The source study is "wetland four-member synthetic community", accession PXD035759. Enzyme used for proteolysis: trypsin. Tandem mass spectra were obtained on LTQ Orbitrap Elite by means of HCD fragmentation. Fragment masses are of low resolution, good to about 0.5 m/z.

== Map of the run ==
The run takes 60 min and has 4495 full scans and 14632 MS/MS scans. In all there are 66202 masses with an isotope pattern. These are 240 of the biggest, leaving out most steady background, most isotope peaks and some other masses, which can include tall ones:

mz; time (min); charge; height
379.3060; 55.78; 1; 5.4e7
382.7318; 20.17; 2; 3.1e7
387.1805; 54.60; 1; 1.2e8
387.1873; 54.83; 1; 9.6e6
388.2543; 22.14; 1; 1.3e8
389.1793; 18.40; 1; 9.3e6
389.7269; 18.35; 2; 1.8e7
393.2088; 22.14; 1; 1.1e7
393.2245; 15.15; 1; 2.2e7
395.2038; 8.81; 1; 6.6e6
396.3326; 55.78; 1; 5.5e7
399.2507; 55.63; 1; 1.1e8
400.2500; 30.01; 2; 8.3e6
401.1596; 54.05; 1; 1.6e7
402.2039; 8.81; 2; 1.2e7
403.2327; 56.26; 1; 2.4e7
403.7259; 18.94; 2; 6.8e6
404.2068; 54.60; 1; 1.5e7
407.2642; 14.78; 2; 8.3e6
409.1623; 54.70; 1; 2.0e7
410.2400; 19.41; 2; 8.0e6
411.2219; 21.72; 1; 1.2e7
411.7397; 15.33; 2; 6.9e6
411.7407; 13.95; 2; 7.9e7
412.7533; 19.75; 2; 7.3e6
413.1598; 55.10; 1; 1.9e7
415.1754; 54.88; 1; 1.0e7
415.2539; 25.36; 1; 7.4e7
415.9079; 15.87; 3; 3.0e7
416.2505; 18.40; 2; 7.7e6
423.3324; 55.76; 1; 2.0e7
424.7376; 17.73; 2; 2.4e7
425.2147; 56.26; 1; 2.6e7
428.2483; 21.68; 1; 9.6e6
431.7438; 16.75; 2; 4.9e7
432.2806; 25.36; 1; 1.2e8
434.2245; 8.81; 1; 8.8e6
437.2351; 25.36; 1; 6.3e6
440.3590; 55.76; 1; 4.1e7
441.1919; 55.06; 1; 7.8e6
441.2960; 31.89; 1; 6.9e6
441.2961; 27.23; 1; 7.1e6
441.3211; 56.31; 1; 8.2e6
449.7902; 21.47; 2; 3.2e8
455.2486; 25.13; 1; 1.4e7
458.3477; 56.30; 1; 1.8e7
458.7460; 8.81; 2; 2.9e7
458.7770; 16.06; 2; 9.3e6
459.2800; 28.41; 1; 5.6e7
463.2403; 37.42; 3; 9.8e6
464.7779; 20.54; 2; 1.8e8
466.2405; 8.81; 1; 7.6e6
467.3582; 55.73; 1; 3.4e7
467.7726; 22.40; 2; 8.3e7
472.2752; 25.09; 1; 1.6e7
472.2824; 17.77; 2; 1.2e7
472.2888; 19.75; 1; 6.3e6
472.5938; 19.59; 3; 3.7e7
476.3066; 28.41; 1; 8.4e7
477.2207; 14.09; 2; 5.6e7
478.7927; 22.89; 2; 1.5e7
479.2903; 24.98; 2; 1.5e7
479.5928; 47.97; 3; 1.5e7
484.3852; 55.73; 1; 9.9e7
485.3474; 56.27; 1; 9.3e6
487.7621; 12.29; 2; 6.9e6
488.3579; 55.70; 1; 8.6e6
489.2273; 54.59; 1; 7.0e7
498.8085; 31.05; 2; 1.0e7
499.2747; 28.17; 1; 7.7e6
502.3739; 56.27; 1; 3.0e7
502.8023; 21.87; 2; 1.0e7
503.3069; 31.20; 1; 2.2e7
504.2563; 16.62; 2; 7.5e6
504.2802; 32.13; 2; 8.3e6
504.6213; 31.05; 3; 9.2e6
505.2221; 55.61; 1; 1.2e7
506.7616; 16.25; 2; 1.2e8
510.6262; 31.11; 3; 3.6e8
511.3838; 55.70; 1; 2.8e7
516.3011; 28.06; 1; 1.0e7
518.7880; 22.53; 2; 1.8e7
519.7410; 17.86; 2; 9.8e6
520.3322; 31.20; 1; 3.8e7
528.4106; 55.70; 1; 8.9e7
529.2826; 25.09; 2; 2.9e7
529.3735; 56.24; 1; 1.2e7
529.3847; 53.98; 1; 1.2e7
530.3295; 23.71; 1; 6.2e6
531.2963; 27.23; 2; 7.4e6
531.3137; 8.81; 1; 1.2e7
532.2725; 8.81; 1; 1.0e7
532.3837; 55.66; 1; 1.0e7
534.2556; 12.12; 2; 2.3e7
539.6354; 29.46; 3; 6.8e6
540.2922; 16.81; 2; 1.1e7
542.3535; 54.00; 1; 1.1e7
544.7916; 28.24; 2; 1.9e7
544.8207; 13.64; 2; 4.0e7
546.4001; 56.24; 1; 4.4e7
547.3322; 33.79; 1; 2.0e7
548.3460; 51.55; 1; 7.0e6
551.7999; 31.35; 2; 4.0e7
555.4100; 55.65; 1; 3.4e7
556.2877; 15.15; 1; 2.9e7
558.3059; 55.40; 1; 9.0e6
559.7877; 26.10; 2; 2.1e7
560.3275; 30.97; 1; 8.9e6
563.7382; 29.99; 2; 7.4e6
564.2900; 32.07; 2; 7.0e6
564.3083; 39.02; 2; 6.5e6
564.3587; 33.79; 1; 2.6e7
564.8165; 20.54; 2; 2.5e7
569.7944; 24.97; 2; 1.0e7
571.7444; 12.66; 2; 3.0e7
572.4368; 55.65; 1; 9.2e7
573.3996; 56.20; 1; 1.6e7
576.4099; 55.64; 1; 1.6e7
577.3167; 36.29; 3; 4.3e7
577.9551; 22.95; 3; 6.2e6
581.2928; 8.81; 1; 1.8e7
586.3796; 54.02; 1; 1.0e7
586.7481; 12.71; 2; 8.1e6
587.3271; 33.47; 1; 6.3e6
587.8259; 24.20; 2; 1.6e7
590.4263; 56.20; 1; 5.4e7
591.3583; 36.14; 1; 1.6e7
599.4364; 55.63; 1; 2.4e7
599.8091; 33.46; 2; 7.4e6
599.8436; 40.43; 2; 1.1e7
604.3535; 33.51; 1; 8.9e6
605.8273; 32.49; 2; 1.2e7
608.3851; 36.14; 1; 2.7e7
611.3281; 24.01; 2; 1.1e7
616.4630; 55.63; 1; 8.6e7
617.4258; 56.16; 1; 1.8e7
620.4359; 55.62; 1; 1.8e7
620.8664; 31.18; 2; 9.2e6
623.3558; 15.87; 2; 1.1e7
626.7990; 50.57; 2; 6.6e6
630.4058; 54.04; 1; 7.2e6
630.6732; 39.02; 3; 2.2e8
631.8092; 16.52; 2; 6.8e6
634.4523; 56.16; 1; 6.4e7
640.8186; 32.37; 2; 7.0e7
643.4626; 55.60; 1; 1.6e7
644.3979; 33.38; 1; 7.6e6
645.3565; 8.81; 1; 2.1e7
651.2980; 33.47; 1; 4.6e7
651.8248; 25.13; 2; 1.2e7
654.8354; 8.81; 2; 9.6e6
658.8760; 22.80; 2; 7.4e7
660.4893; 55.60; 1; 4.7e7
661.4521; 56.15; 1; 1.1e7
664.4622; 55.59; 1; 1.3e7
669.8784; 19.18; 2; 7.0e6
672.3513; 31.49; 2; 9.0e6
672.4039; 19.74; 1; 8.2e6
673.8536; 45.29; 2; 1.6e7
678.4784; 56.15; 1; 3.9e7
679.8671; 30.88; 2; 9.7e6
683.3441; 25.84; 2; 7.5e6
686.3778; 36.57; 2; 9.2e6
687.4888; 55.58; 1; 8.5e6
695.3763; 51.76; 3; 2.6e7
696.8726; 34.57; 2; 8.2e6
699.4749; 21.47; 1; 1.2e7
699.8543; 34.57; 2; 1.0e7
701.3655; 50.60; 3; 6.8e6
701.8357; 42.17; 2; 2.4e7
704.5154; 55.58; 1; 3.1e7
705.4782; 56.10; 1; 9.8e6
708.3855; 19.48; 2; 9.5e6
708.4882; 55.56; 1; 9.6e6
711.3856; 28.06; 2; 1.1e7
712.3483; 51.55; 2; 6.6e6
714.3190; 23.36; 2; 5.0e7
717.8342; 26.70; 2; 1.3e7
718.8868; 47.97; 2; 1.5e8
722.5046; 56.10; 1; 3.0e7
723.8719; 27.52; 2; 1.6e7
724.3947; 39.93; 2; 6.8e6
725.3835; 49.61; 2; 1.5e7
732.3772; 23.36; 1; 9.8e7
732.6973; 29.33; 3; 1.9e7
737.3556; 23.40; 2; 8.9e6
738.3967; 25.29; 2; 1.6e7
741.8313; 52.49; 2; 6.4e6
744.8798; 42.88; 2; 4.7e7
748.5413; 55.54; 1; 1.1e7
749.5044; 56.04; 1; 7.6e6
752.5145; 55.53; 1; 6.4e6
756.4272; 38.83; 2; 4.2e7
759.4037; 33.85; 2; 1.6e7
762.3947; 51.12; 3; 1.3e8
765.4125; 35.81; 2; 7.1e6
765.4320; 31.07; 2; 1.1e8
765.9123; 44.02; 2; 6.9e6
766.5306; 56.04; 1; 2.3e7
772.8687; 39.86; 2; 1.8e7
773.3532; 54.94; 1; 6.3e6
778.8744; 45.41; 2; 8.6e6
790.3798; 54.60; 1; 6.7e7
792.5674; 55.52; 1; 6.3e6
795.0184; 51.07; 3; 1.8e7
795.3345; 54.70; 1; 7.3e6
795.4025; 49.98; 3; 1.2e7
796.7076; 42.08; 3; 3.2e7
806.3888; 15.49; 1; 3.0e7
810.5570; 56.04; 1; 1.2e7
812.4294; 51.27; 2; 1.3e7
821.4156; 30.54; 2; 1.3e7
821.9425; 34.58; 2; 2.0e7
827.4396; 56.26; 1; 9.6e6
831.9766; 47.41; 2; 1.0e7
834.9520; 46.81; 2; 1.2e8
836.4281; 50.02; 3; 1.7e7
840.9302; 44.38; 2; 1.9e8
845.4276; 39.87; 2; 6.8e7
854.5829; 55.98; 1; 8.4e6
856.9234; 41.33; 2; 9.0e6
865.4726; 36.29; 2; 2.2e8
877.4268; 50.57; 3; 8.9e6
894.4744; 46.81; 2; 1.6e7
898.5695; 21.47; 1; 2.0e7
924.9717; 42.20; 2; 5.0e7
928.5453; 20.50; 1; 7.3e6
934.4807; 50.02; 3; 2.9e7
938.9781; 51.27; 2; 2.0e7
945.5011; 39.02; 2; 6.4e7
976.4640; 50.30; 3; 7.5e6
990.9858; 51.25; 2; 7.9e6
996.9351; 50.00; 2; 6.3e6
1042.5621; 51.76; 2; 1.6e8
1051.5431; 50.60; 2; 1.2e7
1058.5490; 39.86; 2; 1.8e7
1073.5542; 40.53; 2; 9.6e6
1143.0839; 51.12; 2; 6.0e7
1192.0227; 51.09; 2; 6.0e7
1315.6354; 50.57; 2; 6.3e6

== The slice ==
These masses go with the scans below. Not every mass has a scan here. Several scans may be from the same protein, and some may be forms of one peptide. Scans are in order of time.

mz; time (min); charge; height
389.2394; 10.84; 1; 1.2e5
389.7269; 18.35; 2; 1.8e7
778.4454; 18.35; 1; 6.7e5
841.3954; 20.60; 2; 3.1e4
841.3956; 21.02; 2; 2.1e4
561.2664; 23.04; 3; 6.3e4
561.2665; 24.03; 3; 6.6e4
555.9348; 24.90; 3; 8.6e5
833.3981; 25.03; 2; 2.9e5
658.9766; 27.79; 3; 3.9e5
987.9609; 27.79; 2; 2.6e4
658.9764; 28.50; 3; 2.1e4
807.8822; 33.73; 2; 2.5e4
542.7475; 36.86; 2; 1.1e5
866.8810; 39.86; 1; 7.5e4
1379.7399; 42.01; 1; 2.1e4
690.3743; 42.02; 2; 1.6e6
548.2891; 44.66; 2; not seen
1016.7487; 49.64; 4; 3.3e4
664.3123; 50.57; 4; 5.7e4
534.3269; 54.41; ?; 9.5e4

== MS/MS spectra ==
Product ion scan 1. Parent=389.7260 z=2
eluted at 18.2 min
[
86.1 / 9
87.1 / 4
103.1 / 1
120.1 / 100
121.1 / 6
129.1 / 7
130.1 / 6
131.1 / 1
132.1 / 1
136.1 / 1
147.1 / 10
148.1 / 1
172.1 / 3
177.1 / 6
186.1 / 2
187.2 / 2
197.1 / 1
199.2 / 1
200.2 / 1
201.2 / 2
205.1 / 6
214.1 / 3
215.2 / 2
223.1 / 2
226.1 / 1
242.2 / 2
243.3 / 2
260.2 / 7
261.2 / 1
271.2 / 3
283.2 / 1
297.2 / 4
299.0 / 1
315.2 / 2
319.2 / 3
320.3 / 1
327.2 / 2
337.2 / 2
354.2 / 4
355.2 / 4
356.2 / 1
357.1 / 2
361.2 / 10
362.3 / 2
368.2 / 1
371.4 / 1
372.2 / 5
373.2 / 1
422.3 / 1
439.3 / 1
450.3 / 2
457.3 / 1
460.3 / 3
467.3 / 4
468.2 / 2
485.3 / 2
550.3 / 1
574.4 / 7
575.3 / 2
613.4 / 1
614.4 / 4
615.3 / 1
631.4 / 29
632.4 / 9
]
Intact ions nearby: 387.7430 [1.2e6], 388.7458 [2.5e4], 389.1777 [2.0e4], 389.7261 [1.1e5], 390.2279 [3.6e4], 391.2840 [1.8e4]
Ranking:
  FGNVTLK: 99%
Fragment assignments: 86.1 -> imm L/I; 129.1 -> y1-18; 147.1 -> y1; 177.1 -> a2; 205.1 -> b2; 260.2 -> y2; 319.2 -> b3; 361.2 -> y3; 362.3 -> y3 13C; 460.3 -> y4; 574.4 -> y5; 575.3 -> y5 13C; 631.4 -> y6; 632.4 -> b6

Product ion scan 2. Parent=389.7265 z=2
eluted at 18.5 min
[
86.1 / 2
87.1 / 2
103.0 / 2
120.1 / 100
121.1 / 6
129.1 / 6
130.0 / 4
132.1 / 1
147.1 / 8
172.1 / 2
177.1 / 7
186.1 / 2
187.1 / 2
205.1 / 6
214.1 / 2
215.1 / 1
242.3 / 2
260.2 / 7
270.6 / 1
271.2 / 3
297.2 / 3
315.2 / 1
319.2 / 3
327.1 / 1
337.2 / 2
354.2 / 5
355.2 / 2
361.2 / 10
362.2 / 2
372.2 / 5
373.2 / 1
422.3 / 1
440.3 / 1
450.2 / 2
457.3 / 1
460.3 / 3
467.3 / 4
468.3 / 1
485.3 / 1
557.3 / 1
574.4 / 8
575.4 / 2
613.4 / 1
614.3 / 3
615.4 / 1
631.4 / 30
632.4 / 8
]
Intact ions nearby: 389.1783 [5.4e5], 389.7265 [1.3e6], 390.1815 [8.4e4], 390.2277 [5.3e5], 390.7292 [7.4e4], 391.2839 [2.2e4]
Same precursor as scan 1 and at about the same time. Shared peaks include scan 1's b3, b6, y1, y2, y3, y4, y5 and y6.
Ranking:
  FGNVTLK: 99%
Fragment assignments: 86.1 -> imm L/I; 129.1 -> y1-18; 147.1 -> y1; 177.1 -> a2; 205.1 -> b2; 260.2 -> y2; 319.2 -> b3; 361.2 -> y3; 362.2 -> y3 13C; 460.3 -> y4; 574.4 -> y5; 575.4 -> y5 13C; 631.4 -> y6; 632.4 -> b6

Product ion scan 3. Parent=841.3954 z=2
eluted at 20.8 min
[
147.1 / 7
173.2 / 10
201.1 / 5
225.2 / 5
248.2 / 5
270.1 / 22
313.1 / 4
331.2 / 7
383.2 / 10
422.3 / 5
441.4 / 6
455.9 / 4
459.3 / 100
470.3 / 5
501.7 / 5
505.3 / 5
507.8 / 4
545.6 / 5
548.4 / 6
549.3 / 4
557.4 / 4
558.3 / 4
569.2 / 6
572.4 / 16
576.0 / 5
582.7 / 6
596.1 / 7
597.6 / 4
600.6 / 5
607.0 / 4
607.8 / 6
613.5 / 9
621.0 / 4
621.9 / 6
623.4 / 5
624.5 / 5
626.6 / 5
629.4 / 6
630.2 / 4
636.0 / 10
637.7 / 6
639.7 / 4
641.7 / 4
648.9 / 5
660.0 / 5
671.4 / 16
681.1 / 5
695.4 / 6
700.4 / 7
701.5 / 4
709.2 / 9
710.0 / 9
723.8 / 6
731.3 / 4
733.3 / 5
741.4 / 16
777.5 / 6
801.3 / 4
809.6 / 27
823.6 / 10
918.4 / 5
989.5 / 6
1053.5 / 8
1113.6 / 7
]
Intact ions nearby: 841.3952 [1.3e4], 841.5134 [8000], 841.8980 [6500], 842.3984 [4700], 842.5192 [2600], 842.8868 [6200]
Ranking:
  TVFGSHADNLAM[Oxidation]SSTK: 99%
Fragment assignments: 147.1 -> y1; 173.2 -> a2; 201.1 -> b2; 248.2 -> y2; 422.3 -> y4; 569.2 -> y5; 623.4 -> y6-17; 629.4 -> b6; 700.4 -> b7; 701.5 -> b7 13C; 741.4 -> y14^2; 1053.5 -> y10; 1113.6 -> b11

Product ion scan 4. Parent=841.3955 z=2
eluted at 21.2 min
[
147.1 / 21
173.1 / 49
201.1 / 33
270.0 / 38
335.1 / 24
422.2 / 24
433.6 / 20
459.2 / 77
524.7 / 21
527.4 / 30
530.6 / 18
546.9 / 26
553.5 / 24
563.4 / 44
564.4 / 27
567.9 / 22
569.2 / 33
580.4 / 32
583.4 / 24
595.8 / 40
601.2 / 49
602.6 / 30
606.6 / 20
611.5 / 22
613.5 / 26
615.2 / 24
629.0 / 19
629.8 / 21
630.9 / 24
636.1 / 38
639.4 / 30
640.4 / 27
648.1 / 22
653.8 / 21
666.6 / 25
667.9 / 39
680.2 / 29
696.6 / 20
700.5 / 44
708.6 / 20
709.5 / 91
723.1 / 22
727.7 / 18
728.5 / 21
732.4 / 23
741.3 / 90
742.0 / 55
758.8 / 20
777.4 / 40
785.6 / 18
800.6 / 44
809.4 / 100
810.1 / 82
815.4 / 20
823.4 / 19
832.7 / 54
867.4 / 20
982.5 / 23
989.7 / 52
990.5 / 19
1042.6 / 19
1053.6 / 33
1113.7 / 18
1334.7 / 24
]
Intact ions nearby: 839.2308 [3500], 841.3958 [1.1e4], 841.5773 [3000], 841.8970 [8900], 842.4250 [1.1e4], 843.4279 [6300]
The same precursor as scan 3 and at about the same time. The peaks in common include that scan's b2, b7, b11, y1, y4, y5, y10 and y14^2.
Ranking:
  TVFGSHADNLAM[Oxidation]SSTK: 99%
Fragment assignments: 147.1 -> y1; 173.1 -> a2; 201.1 -> b2; 335.1 -> y3; 422.2 -> y4; 527.4 -> y10^2; 569.2 -> y5; 595.8 -> y11^2; 611.5 -> b6-18; 639.4 -> y12^2; 667.9 -> y13^2; 700.5 -> b7; 741.3 -> y14^2; 815.4 -> b8; 832.7 -> precursor-18^2; 867.4 -> y8; 982.5 -> y9; 1042.6 -> b10; 1053.6 -> y10; 1113.7 -> b11; 1334.7 -> y13

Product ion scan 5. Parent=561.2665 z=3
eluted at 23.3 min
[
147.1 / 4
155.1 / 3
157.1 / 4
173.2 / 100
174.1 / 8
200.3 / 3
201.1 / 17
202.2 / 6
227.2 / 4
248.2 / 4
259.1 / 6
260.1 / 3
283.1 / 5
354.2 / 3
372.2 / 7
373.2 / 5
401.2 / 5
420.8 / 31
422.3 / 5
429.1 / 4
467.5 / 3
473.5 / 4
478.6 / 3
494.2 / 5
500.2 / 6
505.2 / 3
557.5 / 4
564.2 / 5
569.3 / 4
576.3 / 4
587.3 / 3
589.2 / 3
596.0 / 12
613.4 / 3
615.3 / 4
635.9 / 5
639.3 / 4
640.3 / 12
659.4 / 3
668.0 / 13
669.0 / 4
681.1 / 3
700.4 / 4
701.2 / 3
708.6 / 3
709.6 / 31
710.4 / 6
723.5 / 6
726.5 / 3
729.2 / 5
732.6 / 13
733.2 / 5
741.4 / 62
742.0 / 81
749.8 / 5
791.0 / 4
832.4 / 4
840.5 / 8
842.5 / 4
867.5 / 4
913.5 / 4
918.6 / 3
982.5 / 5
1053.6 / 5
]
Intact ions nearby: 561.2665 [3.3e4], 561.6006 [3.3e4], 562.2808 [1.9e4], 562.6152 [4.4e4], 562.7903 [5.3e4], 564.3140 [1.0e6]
Same neutral mass as scan 4, in a different charge state, but 2 min later. The peaks in common include that scan's y5, y8, y9, y10, y11^2, y12^2, y13^2 and y14^2.
Ranking:
  TVFGSHADNLAM[Oxidation]SSTK: 99%
Fragment assignments: 147.1 -> y1; 173.2 -> a2; 201.1 -> b2; 248.2 -> y2; 420.8 -> y12-18^3; 422.3 -> y4; 557.5 -> b11^2; 569.3 -> y5; 596.0 -> y11^2; 639.3 -> y12^2; 640.3 -> y6; 668.0 -> y13^2; 700.4 -> b7; 732.6 -> y14-18^2; 741.4 -> y14^2; 791.0 -> y15^2; 867.5 -> y8; 982.5 -> y9; 1053.6 -> y10

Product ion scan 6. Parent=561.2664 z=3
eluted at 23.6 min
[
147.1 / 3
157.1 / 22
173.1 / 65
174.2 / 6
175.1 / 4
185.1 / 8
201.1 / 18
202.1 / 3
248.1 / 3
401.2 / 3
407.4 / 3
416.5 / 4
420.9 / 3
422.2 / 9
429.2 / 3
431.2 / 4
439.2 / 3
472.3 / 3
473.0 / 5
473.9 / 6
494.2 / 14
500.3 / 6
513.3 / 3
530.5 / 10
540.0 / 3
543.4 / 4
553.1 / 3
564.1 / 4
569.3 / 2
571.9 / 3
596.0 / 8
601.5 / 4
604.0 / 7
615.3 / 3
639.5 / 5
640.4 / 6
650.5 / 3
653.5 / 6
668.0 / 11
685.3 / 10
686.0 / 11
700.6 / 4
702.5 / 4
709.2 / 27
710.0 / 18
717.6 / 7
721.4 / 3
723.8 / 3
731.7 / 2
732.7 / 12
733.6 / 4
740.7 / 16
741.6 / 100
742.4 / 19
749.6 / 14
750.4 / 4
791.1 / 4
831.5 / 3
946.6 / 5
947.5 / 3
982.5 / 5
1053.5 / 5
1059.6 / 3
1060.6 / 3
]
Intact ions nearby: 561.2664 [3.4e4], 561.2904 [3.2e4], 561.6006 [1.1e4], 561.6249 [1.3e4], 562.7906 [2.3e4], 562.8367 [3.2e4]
Same precursor as scan 5 and at about the same time. Recurring here: scan 5's y6, y9, y10, y11^2, y12^2, y13^2, y14^2 and y15^2.
Ranking:
  TVFGSHADNLAM[Oxidation]SSTK: 99%
Fragment assignments: 147.1 -> y1; 173.1 -> a2; 201.1 -> b2; 248.1 -> y2; 422.2 -> y4; 569.3 -> y5; 596.0 -> y11^2; 639.5 -> y12^2; 640.4 -> y6; 668.0 -> y13^2; 709.2 -> b14-18^2 or b14-17^2; 732.7 -> y14-18^2 or y14-17^2; 741.6 -> y14^2; 791.1 -> y15^2; 982.5 -> y9; 1053.5 -> y10

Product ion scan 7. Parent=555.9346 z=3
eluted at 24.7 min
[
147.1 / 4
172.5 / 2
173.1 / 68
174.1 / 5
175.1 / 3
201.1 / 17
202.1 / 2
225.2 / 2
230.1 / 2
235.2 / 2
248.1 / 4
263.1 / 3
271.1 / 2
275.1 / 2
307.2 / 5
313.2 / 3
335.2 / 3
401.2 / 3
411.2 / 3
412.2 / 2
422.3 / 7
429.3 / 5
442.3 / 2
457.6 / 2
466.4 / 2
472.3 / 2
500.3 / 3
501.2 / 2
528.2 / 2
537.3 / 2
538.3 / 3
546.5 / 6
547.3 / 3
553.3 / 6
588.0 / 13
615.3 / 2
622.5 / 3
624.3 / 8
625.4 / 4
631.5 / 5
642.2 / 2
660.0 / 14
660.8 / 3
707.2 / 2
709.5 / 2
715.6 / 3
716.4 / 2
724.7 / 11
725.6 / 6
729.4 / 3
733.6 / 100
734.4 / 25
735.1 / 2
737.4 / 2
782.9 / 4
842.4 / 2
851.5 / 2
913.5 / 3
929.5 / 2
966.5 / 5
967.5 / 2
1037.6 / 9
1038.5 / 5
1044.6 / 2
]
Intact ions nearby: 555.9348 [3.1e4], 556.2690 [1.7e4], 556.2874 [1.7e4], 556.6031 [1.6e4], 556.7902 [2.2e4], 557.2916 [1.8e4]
Compared with scan 3, the neutral mass is about 15.99 Da lighter. The peaks in common include scan 3's b2, y1, y2 and y4. Moved by the same mass, divided by the ion's charge: that scan's y5 to 553.3, y10 to 1037.6, y14^2 to 733.6.
Ranking:
  TVFGSHADNLAMSSTK: 99%
Fragment assignments: 147.1 -> y1; 173.1 -> a2; 201.1 -> b2; 248.1 -> y2; 335.2 -> y3; 422.3 -> y4; 553.3 -> y5; 588.0 -> y11^2; 624.3 -> y6; 625.4 -> y6 13C; 631.5 -> y12^2; 660.0 -> y13^2; 724.7 -> y14-18^2 or y14-17^2; 733.6 -> y14^2; 782.9 -> y15^2; 851.5 -> y8; 929.5 -> b9; 966.5 -> y9; 967.5 -> y9 13C; 1037.6 -> y10; 1038.5 -> y10 13C

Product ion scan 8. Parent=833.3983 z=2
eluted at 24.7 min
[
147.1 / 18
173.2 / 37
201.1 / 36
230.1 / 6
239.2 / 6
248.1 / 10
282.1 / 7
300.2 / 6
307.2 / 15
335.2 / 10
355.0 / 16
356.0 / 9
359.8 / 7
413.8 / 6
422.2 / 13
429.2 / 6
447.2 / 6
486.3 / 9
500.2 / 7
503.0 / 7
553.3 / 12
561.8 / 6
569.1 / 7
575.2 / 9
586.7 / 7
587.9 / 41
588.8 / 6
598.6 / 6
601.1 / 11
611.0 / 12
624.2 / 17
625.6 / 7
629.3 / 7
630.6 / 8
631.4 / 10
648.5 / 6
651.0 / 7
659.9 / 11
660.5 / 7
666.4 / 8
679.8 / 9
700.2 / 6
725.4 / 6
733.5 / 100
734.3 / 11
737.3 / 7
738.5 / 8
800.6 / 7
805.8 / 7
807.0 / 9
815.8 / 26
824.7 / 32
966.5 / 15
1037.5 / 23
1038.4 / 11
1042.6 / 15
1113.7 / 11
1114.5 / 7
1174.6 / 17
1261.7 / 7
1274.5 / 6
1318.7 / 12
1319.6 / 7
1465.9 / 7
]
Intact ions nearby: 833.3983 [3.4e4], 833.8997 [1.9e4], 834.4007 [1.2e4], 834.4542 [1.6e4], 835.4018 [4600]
The same neutral mass as scan 7, at another charge and at about the same time. The peaks in common include scan 7's y5, y6, y9, y10, y11^2, y12^2, y13^2 and y14^2.
Ranking:
  TVFGSHADNLAMSSTK: 99%
Fragment assignments: 147.1 -> y1; 173.2 -> a2; 201.1 -> b2; 230.1 -> y2-18; 248.1 -> y2; 335.2 -> y3; 422.2 -> y4; 553.3 -> y5; 587.9 -> y11^2; 624.2 -> y6; 629.3 -> b6; 631.4 -> y12^2; 659.9 -> y13^2; 666.4 -> b13^2; 700.2 -> b7; 733.5 -> y14^2; 737.3 -> y7; 824.7 -> precursor-18^2; 966.5 -> y9; 1037.5 -> y10; 1038.4 -> y10 13C; 1042.6 -> b10; 1174.6 -> y11; 1261.7 -> y12; 1318.7 -> y13; 1319.6 -> y13 13C

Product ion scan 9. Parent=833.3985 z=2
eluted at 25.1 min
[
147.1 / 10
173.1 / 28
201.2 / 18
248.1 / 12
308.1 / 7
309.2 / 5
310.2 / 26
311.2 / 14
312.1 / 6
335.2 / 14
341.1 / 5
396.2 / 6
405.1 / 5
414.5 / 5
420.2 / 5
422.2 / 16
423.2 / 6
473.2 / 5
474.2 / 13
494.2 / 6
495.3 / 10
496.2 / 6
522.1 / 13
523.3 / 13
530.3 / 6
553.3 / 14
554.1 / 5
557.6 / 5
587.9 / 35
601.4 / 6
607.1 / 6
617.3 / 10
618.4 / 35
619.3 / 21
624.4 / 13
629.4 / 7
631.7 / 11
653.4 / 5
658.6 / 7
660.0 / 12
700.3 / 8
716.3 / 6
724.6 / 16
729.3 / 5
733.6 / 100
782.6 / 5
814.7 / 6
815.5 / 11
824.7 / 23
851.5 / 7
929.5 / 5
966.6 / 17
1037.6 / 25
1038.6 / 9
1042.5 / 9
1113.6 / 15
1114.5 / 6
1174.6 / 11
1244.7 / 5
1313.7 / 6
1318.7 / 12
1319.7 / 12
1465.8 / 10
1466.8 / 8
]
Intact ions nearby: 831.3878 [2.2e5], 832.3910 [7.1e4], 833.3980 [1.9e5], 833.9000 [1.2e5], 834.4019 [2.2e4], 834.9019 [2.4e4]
The same precursor as scan 8 and at about the same time. Shared peaks include scan 8's y6, y9, y10, y11, y11^2, y13, y13^2 and y14^2.
Ranking:
  TVFGSHADNLAMSSTK: 99%
Fragment assignments: 147.1 -> y1; 173.1 -> a2; 201.2 -> b2; 248.1 -> y2; 335.2 -> y3; 422.2 -> y4; 423.2 -> y4 13C; 474.2 -> b5-18; 522.1 -> b10^2; 553.3 -> y5; 587.9 -> y11^2; 601.4 -> a6; 624.4 -> y6; 629.4 -> b6; 660.0 -> y13^2; 700.3 -> b7; 724.6 -> y14-18^2; 733.6 -> y14^2; 815.5 -> b8; 824.7 -> precursor-18^2; 851.5 -> y8; 929.5 -> b9; 966.6 -> y9; 1037.6 -> y10; 1038.6 -> y10 13C; 1042.5 -> b10; 1113.6 -> b11; 1114.5 -> b11 13C; 1174.6 -> y11; 1313.7 -> b13-18; 1318.7 -> y13; 1319.7 -> y13 13C; 1465.8 -> y14; 1466.8 -> y14 13C

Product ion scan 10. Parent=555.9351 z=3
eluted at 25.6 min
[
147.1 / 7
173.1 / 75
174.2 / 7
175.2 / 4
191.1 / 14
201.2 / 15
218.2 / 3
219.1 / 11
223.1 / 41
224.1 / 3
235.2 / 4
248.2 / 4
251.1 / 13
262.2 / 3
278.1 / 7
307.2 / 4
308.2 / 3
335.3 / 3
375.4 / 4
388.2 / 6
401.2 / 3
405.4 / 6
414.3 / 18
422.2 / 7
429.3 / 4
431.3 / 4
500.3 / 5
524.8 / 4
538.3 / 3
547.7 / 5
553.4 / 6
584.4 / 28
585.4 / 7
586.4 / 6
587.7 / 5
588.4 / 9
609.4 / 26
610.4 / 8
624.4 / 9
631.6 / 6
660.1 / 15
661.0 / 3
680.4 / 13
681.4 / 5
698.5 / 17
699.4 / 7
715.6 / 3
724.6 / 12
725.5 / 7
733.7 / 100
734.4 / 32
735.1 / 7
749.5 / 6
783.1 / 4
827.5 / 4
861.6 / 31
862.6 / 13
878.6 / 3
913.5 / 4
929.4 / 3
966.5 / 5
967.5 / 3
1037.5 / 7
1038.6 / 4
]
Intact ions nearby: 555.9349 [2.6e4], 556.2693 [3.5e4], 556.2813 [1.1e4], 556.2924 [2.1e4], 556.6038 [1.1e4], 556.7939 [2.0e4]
Same neutral mass as scan 9, at another charge. The peaks in common include that scan's y3, y4, y5, y6, y9, y10, y13^2 and y14^2.
Ranking:
  TVFGSHADNLAMSSTK: 99%
Fragment assignments: 147.1 -> y1; 173.1 -> a2; 201.2 -> b2; 248.2 -> y2; 335.3 -> y3; 422.2 -> y4; 553.4 -> y5; 624.4 -> y6; 660.1 -> y13^2; 724.6 -> y14-18^2; 733.7 -> y14^2; 783.1 -> y15^2; 929.4 -> b9; 966.5 -> y9; 967.5 -> y9 13C; 1037.5 -> y10; 1038.6 -> y10 13C

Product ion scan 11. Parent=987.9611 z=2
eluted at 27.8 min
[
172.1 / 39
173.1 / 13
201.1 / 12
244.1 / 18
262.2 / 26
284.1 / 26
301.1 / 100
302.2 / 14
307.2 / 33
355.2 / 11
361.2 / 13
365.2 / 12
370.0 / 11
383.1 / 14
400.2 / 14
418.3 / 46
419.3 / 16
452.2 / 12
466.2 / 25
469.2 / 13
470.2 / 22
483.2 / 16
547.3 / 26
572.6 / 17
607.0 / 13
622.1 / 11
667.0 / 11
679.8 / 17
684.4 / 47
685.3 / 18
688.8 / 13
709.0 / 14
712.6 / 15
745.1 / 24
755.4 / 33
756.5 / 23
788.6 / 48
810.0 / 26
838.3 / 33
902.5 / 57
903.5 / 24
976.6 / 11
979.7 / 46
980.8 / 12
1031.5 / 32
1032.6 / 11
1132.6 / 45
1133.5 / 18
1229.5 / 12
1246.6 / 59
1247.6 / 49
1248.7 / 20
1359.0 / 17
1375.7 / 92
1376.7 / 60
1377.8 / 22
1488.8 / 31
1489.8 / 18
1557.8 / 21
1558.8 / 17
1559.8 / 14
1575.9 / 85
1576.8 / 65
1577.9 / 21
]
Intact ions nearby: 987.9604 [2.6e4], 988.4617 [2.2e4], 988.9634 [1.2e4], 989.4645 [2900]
Ranking:
  GNEVSIENTEFAHEGVSR: 99%
Fragment assignments: 172.1 -> b2; 262.2 -> y2; 284.1 -> b3-17; 301.1 -> b3; 361.2 -> y3; 383.1 -> b4-17; 400.2 -> b4; 418.3 -> y4; 419.3 -> y4 13C; 469.2 -> b5-18; 470.2 -> b5-17; 547.3 -> y5; 684.4 -> y6; 685.3 -> y6 13C; 745.1 -> y13^2; 755.4 -> y7; 788.6 -> y14^2; 838.3 -> y15^2; 902.5 -> y8; 903.5 -> y8 13C; 1031.5 -> y9; 1032.6 -> y9 13C; 1132.6 -> y10; 1133.5 -> y10 13C; 1229.5 -> y11-17; 1246.6 -> y11; 1247.6 -> y11 13C; 1375.7 -> y12; 1376.7 -> y12 13C; 1488.8 -> y13; 1489.8 -> y13 13C; 1557.8 -> b14 or y14-18; 1575.9 -> y14; 1576.8 -> y14 13C

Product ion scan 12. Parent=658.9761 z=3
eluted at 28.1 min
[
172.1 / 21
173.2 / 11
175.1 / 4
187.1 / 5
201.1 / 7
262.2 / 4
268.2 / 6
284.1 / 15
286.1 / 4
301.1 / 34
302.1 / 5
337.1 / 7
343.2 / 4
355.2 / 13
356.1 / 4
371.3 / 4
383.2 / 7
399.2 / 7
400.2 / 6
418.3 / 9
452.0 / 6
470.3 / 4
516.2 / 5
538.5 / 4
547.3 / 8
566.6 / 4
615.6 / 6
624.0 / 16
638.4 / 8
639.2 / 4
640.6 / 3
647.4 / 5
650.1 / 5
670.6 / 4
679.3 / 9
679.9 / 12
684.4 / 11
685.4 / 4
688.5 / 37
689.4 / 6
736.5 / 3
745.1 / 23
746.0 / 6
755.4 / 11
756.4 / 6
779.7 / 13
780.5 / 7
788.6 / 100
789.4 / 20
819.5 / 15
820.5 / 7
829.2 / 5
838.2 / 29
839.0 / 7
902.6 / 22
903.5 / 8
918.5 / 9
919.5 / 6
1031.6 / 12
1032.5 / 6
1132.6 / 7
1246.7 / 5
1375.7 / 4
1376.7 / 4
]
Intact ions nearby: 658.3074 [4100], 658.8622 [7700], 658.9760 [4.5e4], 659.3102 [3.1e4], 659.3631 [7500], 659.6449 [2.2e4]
Same neutral mass as scan 11, at another charge and at about the same time. Shared peaks include that scan's y7, y9, y10, y11, y12, y13^2, y14^2 and y15^2.
Ranking:
  GNEVSIENTEFAHEGVSR: 99%
Fragment assignments: 172.1 -> b2; 175.1 -> y1; 262.2 -> y2; 284.1 -> b3-17; 301.1 -> b3; 383.2 -> b4-17; 418.3 -> y4; 470.3 -> b5-17; 547.3 -> y5; 624.0 -> y11^2; 679.3 -> y12-18^2; 684.4 -> y6; 685.4 -> y6 13C; 688.5 -> y12^2; 745.1 -> y13^2; 755.4 -> y7; 756.4 -> y7 13C; 779.7 -> b14^2 or y14-18^2; 788.6 -> y14^2; 838.2 -> y15^2; 902.6 -> y8 or y16^2; 1031.6 -> y9; 1032.5 -> y9 13C; 1132.6 -> y10; 1246.7 -> y11; 1375.7 -> y12; 1376.7 -> y12 13C

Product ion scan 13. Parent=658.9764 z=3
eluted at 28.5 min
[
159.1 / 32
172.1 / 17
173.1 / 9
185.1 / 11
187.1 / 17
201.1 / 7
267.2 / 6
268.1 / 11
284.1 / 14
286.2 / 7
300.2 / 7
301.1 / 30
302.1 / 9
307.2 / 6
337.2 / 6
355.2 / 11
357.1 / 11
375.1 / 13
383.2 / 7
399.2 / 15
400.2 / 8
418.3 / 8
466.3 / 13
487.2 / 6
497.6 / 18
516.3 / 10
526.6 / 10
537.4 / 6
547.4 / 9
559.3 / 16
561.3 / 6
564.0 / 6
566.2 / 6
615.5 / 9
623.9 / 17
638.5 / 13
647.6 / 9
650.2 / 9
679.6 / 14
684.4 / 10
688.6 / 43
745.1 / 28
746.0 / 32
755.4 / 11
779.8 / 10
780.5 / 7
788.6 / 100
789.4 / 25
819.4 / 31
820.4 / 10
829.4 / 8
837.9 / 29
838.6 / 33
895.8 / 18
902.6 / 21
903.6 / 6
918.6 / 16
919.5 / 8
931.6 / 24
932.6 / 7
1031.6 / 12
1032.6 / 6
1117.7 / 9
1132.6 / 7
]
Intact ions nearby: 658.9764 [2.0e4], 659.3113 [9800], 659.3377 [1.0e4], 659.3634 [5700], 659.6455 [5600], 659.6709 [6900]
The same neutral mass as scan 11, at another charge. Shared peaks include that scan's y5, y6, y7, y9, y10, y13^2, y14^2 and y15^2.
Ranking:
  GNEVSIENTEFAHEGVSR: 99%
Fragment assignments: 172.1 -> b2; 284.1 -> b3-17; 301.1 -> b3; 383.2 -> b4-17; 418.3 -> y4; 487.2 -> b5; 516.3 -> y9^2; 537.4 -> b10^2; 547.4 -> y5; 559.3 -> y15^3; 623.9 -> y11^2; 684.4 -> y6; 688.6 -> y12^2; 745.1 -> y13^2; 755.4 -> y7; 788.6 -> y14^2; 837.9 -> y15^2; 902.6 -> y8 or y16^2; 1031.6 -> y9; 1032.6 -> y9 13C; 1132.6 -> y10

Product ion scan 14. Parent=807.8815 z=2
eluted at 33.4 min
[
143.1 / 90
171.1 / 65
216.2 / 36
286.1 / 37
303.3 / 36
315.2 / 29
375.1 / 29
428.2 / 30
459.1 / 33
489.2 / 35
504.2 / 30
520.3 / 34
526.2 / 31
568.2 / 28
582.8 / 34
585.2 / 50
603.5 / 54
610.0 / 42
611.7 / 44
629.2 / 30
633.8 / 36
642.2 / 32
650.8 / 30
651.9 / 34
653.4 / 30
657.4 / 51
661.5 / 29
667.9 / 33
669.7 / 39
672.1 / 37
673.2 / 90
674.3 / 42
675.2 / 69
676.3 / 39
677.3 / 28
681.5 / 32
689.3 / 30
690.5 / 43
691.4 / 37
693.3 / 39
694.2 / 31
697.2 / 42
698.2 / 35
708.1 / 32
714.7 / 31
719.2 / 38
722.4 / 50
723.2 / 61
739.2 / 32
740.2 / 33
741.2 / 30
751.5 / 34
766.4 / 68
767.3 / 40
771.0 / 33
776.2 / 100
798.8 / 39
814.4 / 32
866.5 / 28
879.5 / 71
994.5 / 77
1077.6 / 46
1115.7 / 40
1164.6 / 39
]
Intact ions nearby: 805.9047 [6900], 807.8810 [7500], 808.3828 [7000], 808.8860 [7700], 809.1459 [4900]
Ranking:
  GLTDSM[Oxidation]DLYNWRK: 99%
Fragment assignments: 143.1 -> a2; 171.1 -> b2; 303.3 -> y2; 489.2 -> y3; 766.4 -> y5; 767.3 -> y5 13C; 798.8 -> precursor-18^2; 879.5 -> y6; 994.5 -> y7

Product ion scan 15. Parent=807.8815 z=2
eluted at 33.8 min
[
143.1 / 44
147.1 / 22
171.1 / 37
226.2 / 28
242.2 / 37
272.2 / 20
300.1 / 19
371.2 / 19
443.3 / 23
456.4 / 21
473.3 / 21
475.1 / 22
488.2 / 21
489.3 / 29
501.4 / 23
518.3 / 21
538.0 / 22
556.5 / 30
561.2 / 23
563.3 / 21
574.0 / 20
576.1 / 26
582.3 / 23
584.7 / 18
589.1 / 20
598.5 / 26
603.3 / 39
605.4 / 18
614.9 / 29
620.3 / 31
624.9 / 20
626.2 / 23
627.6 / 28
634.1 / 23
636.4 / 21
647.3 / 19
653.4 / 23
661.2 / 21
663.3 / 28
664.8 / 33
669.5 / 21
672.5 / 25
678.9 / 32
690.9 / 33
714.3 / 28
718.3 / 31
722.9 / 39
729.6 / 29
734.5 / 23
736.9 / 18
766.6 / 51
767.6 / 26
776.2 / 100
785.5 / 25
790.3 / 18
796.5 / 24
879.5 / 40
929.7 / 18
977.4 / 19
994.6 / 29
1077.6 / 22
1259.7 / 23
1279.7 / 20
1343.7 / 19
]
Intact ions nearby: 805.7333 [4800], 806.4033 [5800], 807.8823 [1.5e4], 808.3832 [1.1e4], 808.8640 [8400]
Same precursor as scan 14 and at about the same time. The peaks in common include that scan's b2, y3, y5, y6 and y7.
Ranking:
  GLTDSM[Oxidation]DLYNWRK: 99%
Fragment assignments: 143.1 -> a2; 147.1 -> y1; 171.1 -> b2; 272.2 -> b3; 489.3 -> y3; 603.3 -> y4; 614.9 -> y9^2; 672.5 -> y10^2; 718.3 -> b7-18; 722.9 -> y11^2; 766.6 -> y5; 767.6 -> y5 13C; 879.5 -> y6; 977.4 -> y7-17; 994.6 -> y7; 1343.7 -> y10

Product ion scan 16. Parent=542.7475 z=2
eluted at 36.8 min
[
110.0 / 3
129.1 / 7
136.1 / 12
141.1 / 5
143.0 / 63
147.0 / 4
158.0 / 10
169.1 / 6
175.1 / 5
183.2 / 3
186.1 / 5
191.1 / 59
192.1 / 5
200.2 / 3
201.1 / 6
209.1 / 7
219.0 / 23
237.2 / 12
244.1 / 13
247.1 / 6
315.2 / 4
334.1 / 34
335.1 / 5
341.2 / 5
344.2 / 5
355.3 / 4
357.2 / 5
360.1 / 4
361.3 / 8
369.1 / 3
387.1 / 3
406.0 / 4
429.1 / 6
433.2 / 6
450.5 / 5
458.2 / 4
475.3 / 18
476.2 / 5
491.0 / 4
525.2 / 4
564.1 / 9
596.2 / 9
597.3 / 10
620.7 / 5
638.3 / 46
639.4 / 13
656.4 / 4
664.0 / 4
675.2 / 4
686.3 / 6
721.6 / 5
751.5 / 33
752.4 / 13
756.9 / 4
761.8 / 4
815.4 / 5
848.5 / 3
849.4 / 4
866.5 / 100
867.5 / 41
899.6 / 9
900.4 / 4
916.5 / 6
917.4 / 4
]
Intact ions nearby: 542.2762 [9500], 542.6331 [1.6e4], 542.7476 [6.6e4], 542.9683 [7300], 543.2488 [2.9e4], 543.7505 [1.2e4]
Ranking:
  SMDLYNWR: 99%
Fragment assignments: 136.1 -> imm Y; 158.0 -> y1-17; 175.1 -> y1; 191.1 -> a2; 201.1 -> b2-18; 219.0 -> b2; 334.1 -> b3; 344.2 -> y2-17; 361.3 -> y2; 475.3 -> y3; 476.2 -> y3 13C; 638.3 -> y4; 639.4 -> y4 13C; 751.5 -> y5; 752.4 -> y5 13C; 848.5 -> y6-18; 849.4 -> y6-17; 866.5 -> y6; 867.5 -> y6 13C

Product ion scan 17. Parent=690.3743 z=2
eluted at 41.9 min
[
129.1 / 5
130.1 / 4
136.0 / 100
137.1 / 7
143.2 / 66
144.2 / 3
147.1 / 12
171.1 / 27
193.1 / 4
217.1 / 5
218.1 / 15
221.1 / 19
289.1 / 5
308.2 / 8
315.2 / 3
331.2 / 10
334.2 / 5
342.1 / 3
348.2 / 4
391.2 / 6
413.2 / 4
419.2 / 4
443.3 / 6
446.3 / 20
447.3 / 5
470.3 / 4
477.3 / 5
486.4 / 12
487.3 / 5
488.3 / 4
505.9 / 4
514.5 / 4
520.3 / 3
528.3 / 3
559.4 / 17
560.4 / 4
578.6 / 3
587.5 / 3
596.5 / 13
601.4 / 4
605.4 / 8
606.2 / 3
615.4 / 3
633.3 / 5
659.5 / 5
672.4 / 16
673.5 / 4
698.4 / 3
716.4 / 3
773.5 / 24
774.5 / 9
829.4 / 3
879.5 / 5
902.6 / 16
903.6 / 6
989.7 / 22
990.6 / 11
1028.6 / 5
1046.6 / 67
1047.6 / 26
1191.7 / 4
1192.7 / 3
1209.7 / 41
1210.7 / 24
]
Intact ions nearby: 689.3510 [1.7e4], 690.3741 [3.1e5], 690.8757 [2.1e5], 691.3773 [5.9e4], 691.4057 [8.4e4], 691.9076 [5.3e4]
Ranking:
  AVYGSETLLDIAK: 99%
Fragment assignments: 129.1 -> y1-18; 136.0 -> imm Y; 143.2 -> a2; 147.1 -> y1; 171.1 -> b2; 218.1 -> y2; 331.2 -> y3; 334.2 -> b3; 391.2 -> b4; 446.3 -> y4; 447.3 -> y4 13C; 486.4 -> y9-18^2; 559.4 -> y5; 560.4 -> y5 13C; 596.5 -> y11-18^2; 605.4 -> y11^2; 672.4 -> y6; 673.5 -> y6 13C; 773.5 -> y7; 774.5 -> y7 13C; 902.6 -> y8; 903.6 -> y8 13C; 989.7 -> y9; 990.6 -> y9 13C; 1028.6 -> y10-18; 1046.6 -> y10; 1047.6 -> y10 13C; 1191.7 -> y11-18; 1192.7 -> y11-18 13C; 1209.7 -> y11; 1210.7 -> y11 13C

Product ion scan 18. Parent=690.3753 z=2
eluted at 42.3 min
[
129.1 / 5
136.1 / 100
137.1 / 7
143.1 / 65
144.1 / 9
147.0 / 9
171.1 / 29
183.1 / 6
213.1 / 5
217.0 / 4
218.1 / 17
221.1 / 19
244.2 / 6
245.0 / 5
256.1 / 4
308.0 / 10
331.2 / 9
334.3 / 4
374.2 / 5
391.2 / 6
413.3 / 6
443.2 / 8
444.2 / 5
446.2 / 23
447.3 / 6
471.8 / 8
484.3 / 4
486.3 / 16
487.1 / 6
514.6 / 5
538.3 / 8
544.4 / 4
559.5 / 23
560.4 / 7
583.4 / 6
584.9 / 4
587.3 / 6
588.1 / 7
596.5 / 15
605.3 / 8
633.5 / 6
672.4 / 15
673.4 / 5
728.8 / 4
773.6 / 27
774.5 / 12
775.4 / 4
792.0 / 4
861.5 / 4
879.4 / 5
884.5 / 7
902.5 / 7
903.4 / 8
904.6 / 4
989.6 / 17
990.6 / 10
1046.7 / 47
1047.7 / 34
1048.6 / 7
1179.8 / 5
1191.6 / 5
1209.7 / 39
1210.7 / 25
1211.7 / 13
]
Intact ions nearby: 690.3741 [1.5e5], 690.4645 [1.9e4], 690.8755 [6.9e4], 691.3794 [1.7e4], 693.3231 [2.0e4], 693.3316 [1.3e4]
The same precursor as scan 17 and at about the same time. Shared peaks include that scan's y5, y6, y7, y8, y9, y10, y11 and y11^2.
Ranking:
  AVYGSETLLDIAK: 99%
Fragment assignments: 129.1 -> y1-18; 136.1 -> imm Y; 143.1 -> a2; 147.0 -> y1; 171.1 -> b2; 218.1 -> y2; 331.2 -> y3; 334.3 -> b3; 374.2 -> b4-17; 391.2 -> b4; 446.2 -> y4; 447.3 -> y4 13C; 486.3 -> y9-18^2; 559.5 -> y5; 560.4 -> y5 13C; 596.5 -> y11-18^2; 605.3 -> y11^2; 672.4 -> y6; 673.4 -> y6 13C; 773.6 -> y7; 774.5 -> y7 13C; 884.5 -> y8-18; 902.5 -> y8; 989.6 -> y9; 990.6 -> y9 13C; 1046.7 -> y10; 1047.7 -> y10 13C; 1191.6 -> y11-18; 1209.7 -> y11; 1210.7 -> y11 13C

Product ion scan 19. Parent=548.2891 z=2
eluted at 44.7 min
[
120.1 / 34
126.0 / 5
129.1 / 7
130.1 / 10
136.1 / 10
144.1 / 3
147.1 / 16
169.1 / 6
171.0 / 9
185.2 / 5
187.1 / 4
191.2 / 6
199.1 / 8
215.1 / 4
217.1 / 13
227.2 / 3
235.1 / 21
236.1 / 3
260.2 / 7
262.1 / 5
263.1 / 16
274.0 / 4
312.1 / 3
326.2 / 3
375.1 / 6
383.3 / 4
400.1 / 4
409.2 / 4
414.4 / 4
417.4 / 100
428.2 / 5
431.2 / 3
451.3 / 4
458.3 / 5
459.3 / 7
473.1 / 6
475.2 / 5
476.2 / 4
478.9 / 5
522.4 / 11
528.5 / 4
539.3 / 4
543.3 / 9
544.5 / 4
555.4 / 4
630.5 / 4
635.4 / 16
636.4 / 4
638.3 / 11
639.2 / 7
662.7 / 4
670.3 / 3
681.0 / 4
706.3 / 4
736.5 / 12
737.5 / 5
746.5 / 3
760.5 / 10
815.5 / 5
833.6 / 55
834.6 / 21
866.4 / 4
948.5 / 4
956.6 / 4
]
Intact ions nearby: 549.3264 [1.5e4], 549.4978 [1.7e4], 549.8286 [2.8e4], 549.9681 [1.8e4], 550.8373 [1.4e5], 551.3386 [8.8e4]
Ranking:
  FDPTLFIDK: 99%
Fragment assignments: 130.1 -> y1-17; 147.1 -> y1; 235.1 -> a2; 263.1 -> b2; 417.4 -> y7^2; 522.4 -> y4; 635.4 -> y5; 636.4 -> y5 13C; 736.5 -> y6; 737.5 -> y6 13C; 815.5 -> y7-18; 833.6 -> y7; 948.5 -> y8

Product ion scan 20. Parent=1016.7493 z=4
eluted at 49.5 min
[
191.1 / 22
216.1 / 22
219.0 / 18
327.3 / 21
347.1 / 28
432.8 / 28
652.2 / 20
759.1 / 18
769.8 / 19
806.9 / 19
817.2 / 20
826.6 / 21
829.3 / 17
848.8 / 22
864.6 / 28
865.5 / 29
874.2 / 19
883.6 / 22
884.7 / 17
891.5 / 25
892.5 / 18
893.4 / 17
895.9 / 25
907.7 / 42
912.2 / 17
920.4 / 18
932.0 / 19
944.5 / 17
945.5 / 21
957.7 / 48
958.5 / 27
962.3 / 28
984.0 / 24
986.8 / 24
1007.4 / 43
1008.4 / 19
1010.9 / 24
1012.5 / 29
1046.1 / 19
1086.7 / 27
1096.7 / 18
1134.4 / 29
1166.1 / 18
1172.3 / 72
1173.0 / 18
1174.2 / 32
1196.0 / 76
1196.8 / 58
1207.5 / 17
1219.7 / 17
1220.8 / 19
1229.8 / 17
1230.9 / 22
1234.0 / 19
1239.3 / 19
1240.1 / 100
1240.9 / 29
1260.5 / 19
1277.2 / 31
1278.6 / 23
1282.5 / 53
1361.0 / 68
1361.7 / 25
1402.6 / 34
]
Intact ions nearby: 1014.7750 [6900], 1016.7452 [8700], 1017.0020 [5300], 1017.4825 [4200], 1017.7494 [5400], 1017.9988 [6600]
Ranking:
  SMQMAINDAGIKPEEVNYVNAHGTSTPLNDPGEVHVVK selected as M+2: 90%
Fragment assignments: 191.1 -> a2; 219.0 -> b2; 327.3 -> y3-18; 347.1 -> b3; 432.8 -> y8^2; 864.6 -> y8; 891.5 -> b8; 892.5 -> b8 13C; 944.5 -> b9-18; 945.5 -> b9-17; 962.3 -> b9; 986.8 -> y19^2; 1046.1 -> b19^2; 1134.4 -> y32^3; 1172.3 -> y33^3; 1196.0 -> y34^3; 1207.5 -> b22^2; 1240.1 -> b35^3; 1260.5 -> b12; 1277.2 -> b24-18^2

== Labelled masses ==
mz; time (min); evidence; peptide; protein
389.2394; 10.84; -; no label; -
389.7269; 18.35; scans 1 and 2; FGNVTLK; Phage tail region protein (B8I228)
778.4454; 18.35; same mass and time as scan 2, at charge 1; FGNVTLK; Phage tail region protein (B8I228)
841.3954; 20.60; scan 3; TVFGSHADNLAM[Oxidation]SSTK; 3-oxoacyl-[acyl-carrier-protein] synthase 2 (B8I7Q9)
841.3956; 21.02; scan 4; TVFGSHADNLAM[Oxidation]SSTK; 3-oxoacyl-[acyl-carrier-protein] synthase 2 (B8I7Q9)
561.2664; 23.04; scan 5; TVFGSHADNLAM[Oxidation]SSTK; 3-oxoacyl-[acyl-carrier-protein] synthase 2 (B8I7Q9)
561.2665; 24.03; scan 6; TVFGSHADNLAM[Oxidation]SSTK; 3-oxoacyl-[acyl-carrier-protein] synthase 2 (B8I7Q9)
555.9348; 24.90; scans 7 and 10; TVFGSHADNLAMSSTK; 3-oxoacyl-[acyl-carrier-protein] synthase 2 (B8I7Q9)
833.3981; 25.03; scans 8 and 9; TVFGSHADNLAMSSTK; 3-oxoacyl-[acyl-carrier-protein] synthase 2 (B8I7Q9)
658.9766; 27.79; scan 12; GNEVSIENTEFAHEGVSR; Phage tail region protein (B8I228)
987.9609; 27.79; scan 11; GNEVSIENTEFAHEGVSR; Phage tail region protein (B8I228)
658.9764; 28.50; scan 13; GNEVSIENTEFAHEGVSR; Phage tail region protein (B8I228)
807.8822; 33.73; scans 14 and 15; GLTDSM[Oxidation]DLYNWRK; Phage tail region protein (B8I228)
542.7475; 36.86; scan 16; SMDLYNWR; Phage tail region protein (B8I228)
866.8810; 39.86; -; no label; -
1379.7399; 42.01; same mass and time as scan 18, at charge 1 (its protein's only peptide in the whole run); AVYGSETLLDIAK; aroQ (rests on one peptide)
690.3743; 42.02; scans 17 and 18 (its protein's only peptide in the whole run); AVYGSETLLDIAK; aroQ (rests on one peptide)
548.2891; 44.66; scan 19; FDPTLFIDK; 3-oxoacyl-[acyl-carrier-protein] synthase 2 (B8I7Q9)
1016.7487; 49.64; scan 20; SMQMAINDAGIKPEEVNYVNAHGTSTPLNDPGEVHVVK selected as M+2; 3-oxoacyl-[acyl-carrier-protein] synthase 2 (B8I7Q9)
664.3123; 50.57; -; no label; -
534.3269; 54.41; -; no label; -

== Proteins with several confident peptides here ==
- Scans 1, 2, 11, 12, 13, 14, 15 and 16: 4 peptides of Phage tail region protein (Ccel_1502, B8I228). These scans cover residues 60-66, 68-80 and 128-145 of its 147 residues.
- Scans 3, 4, 5, 6, 7, 8, 9, 10, 19 and 20: 3 peptides of 3-oxoacyl-[acyl-carrier-protein] synthase 2 (Ccel_0686, B8I7Q9). These scans cover residues 56-64 and 281-334 of its 411 residues.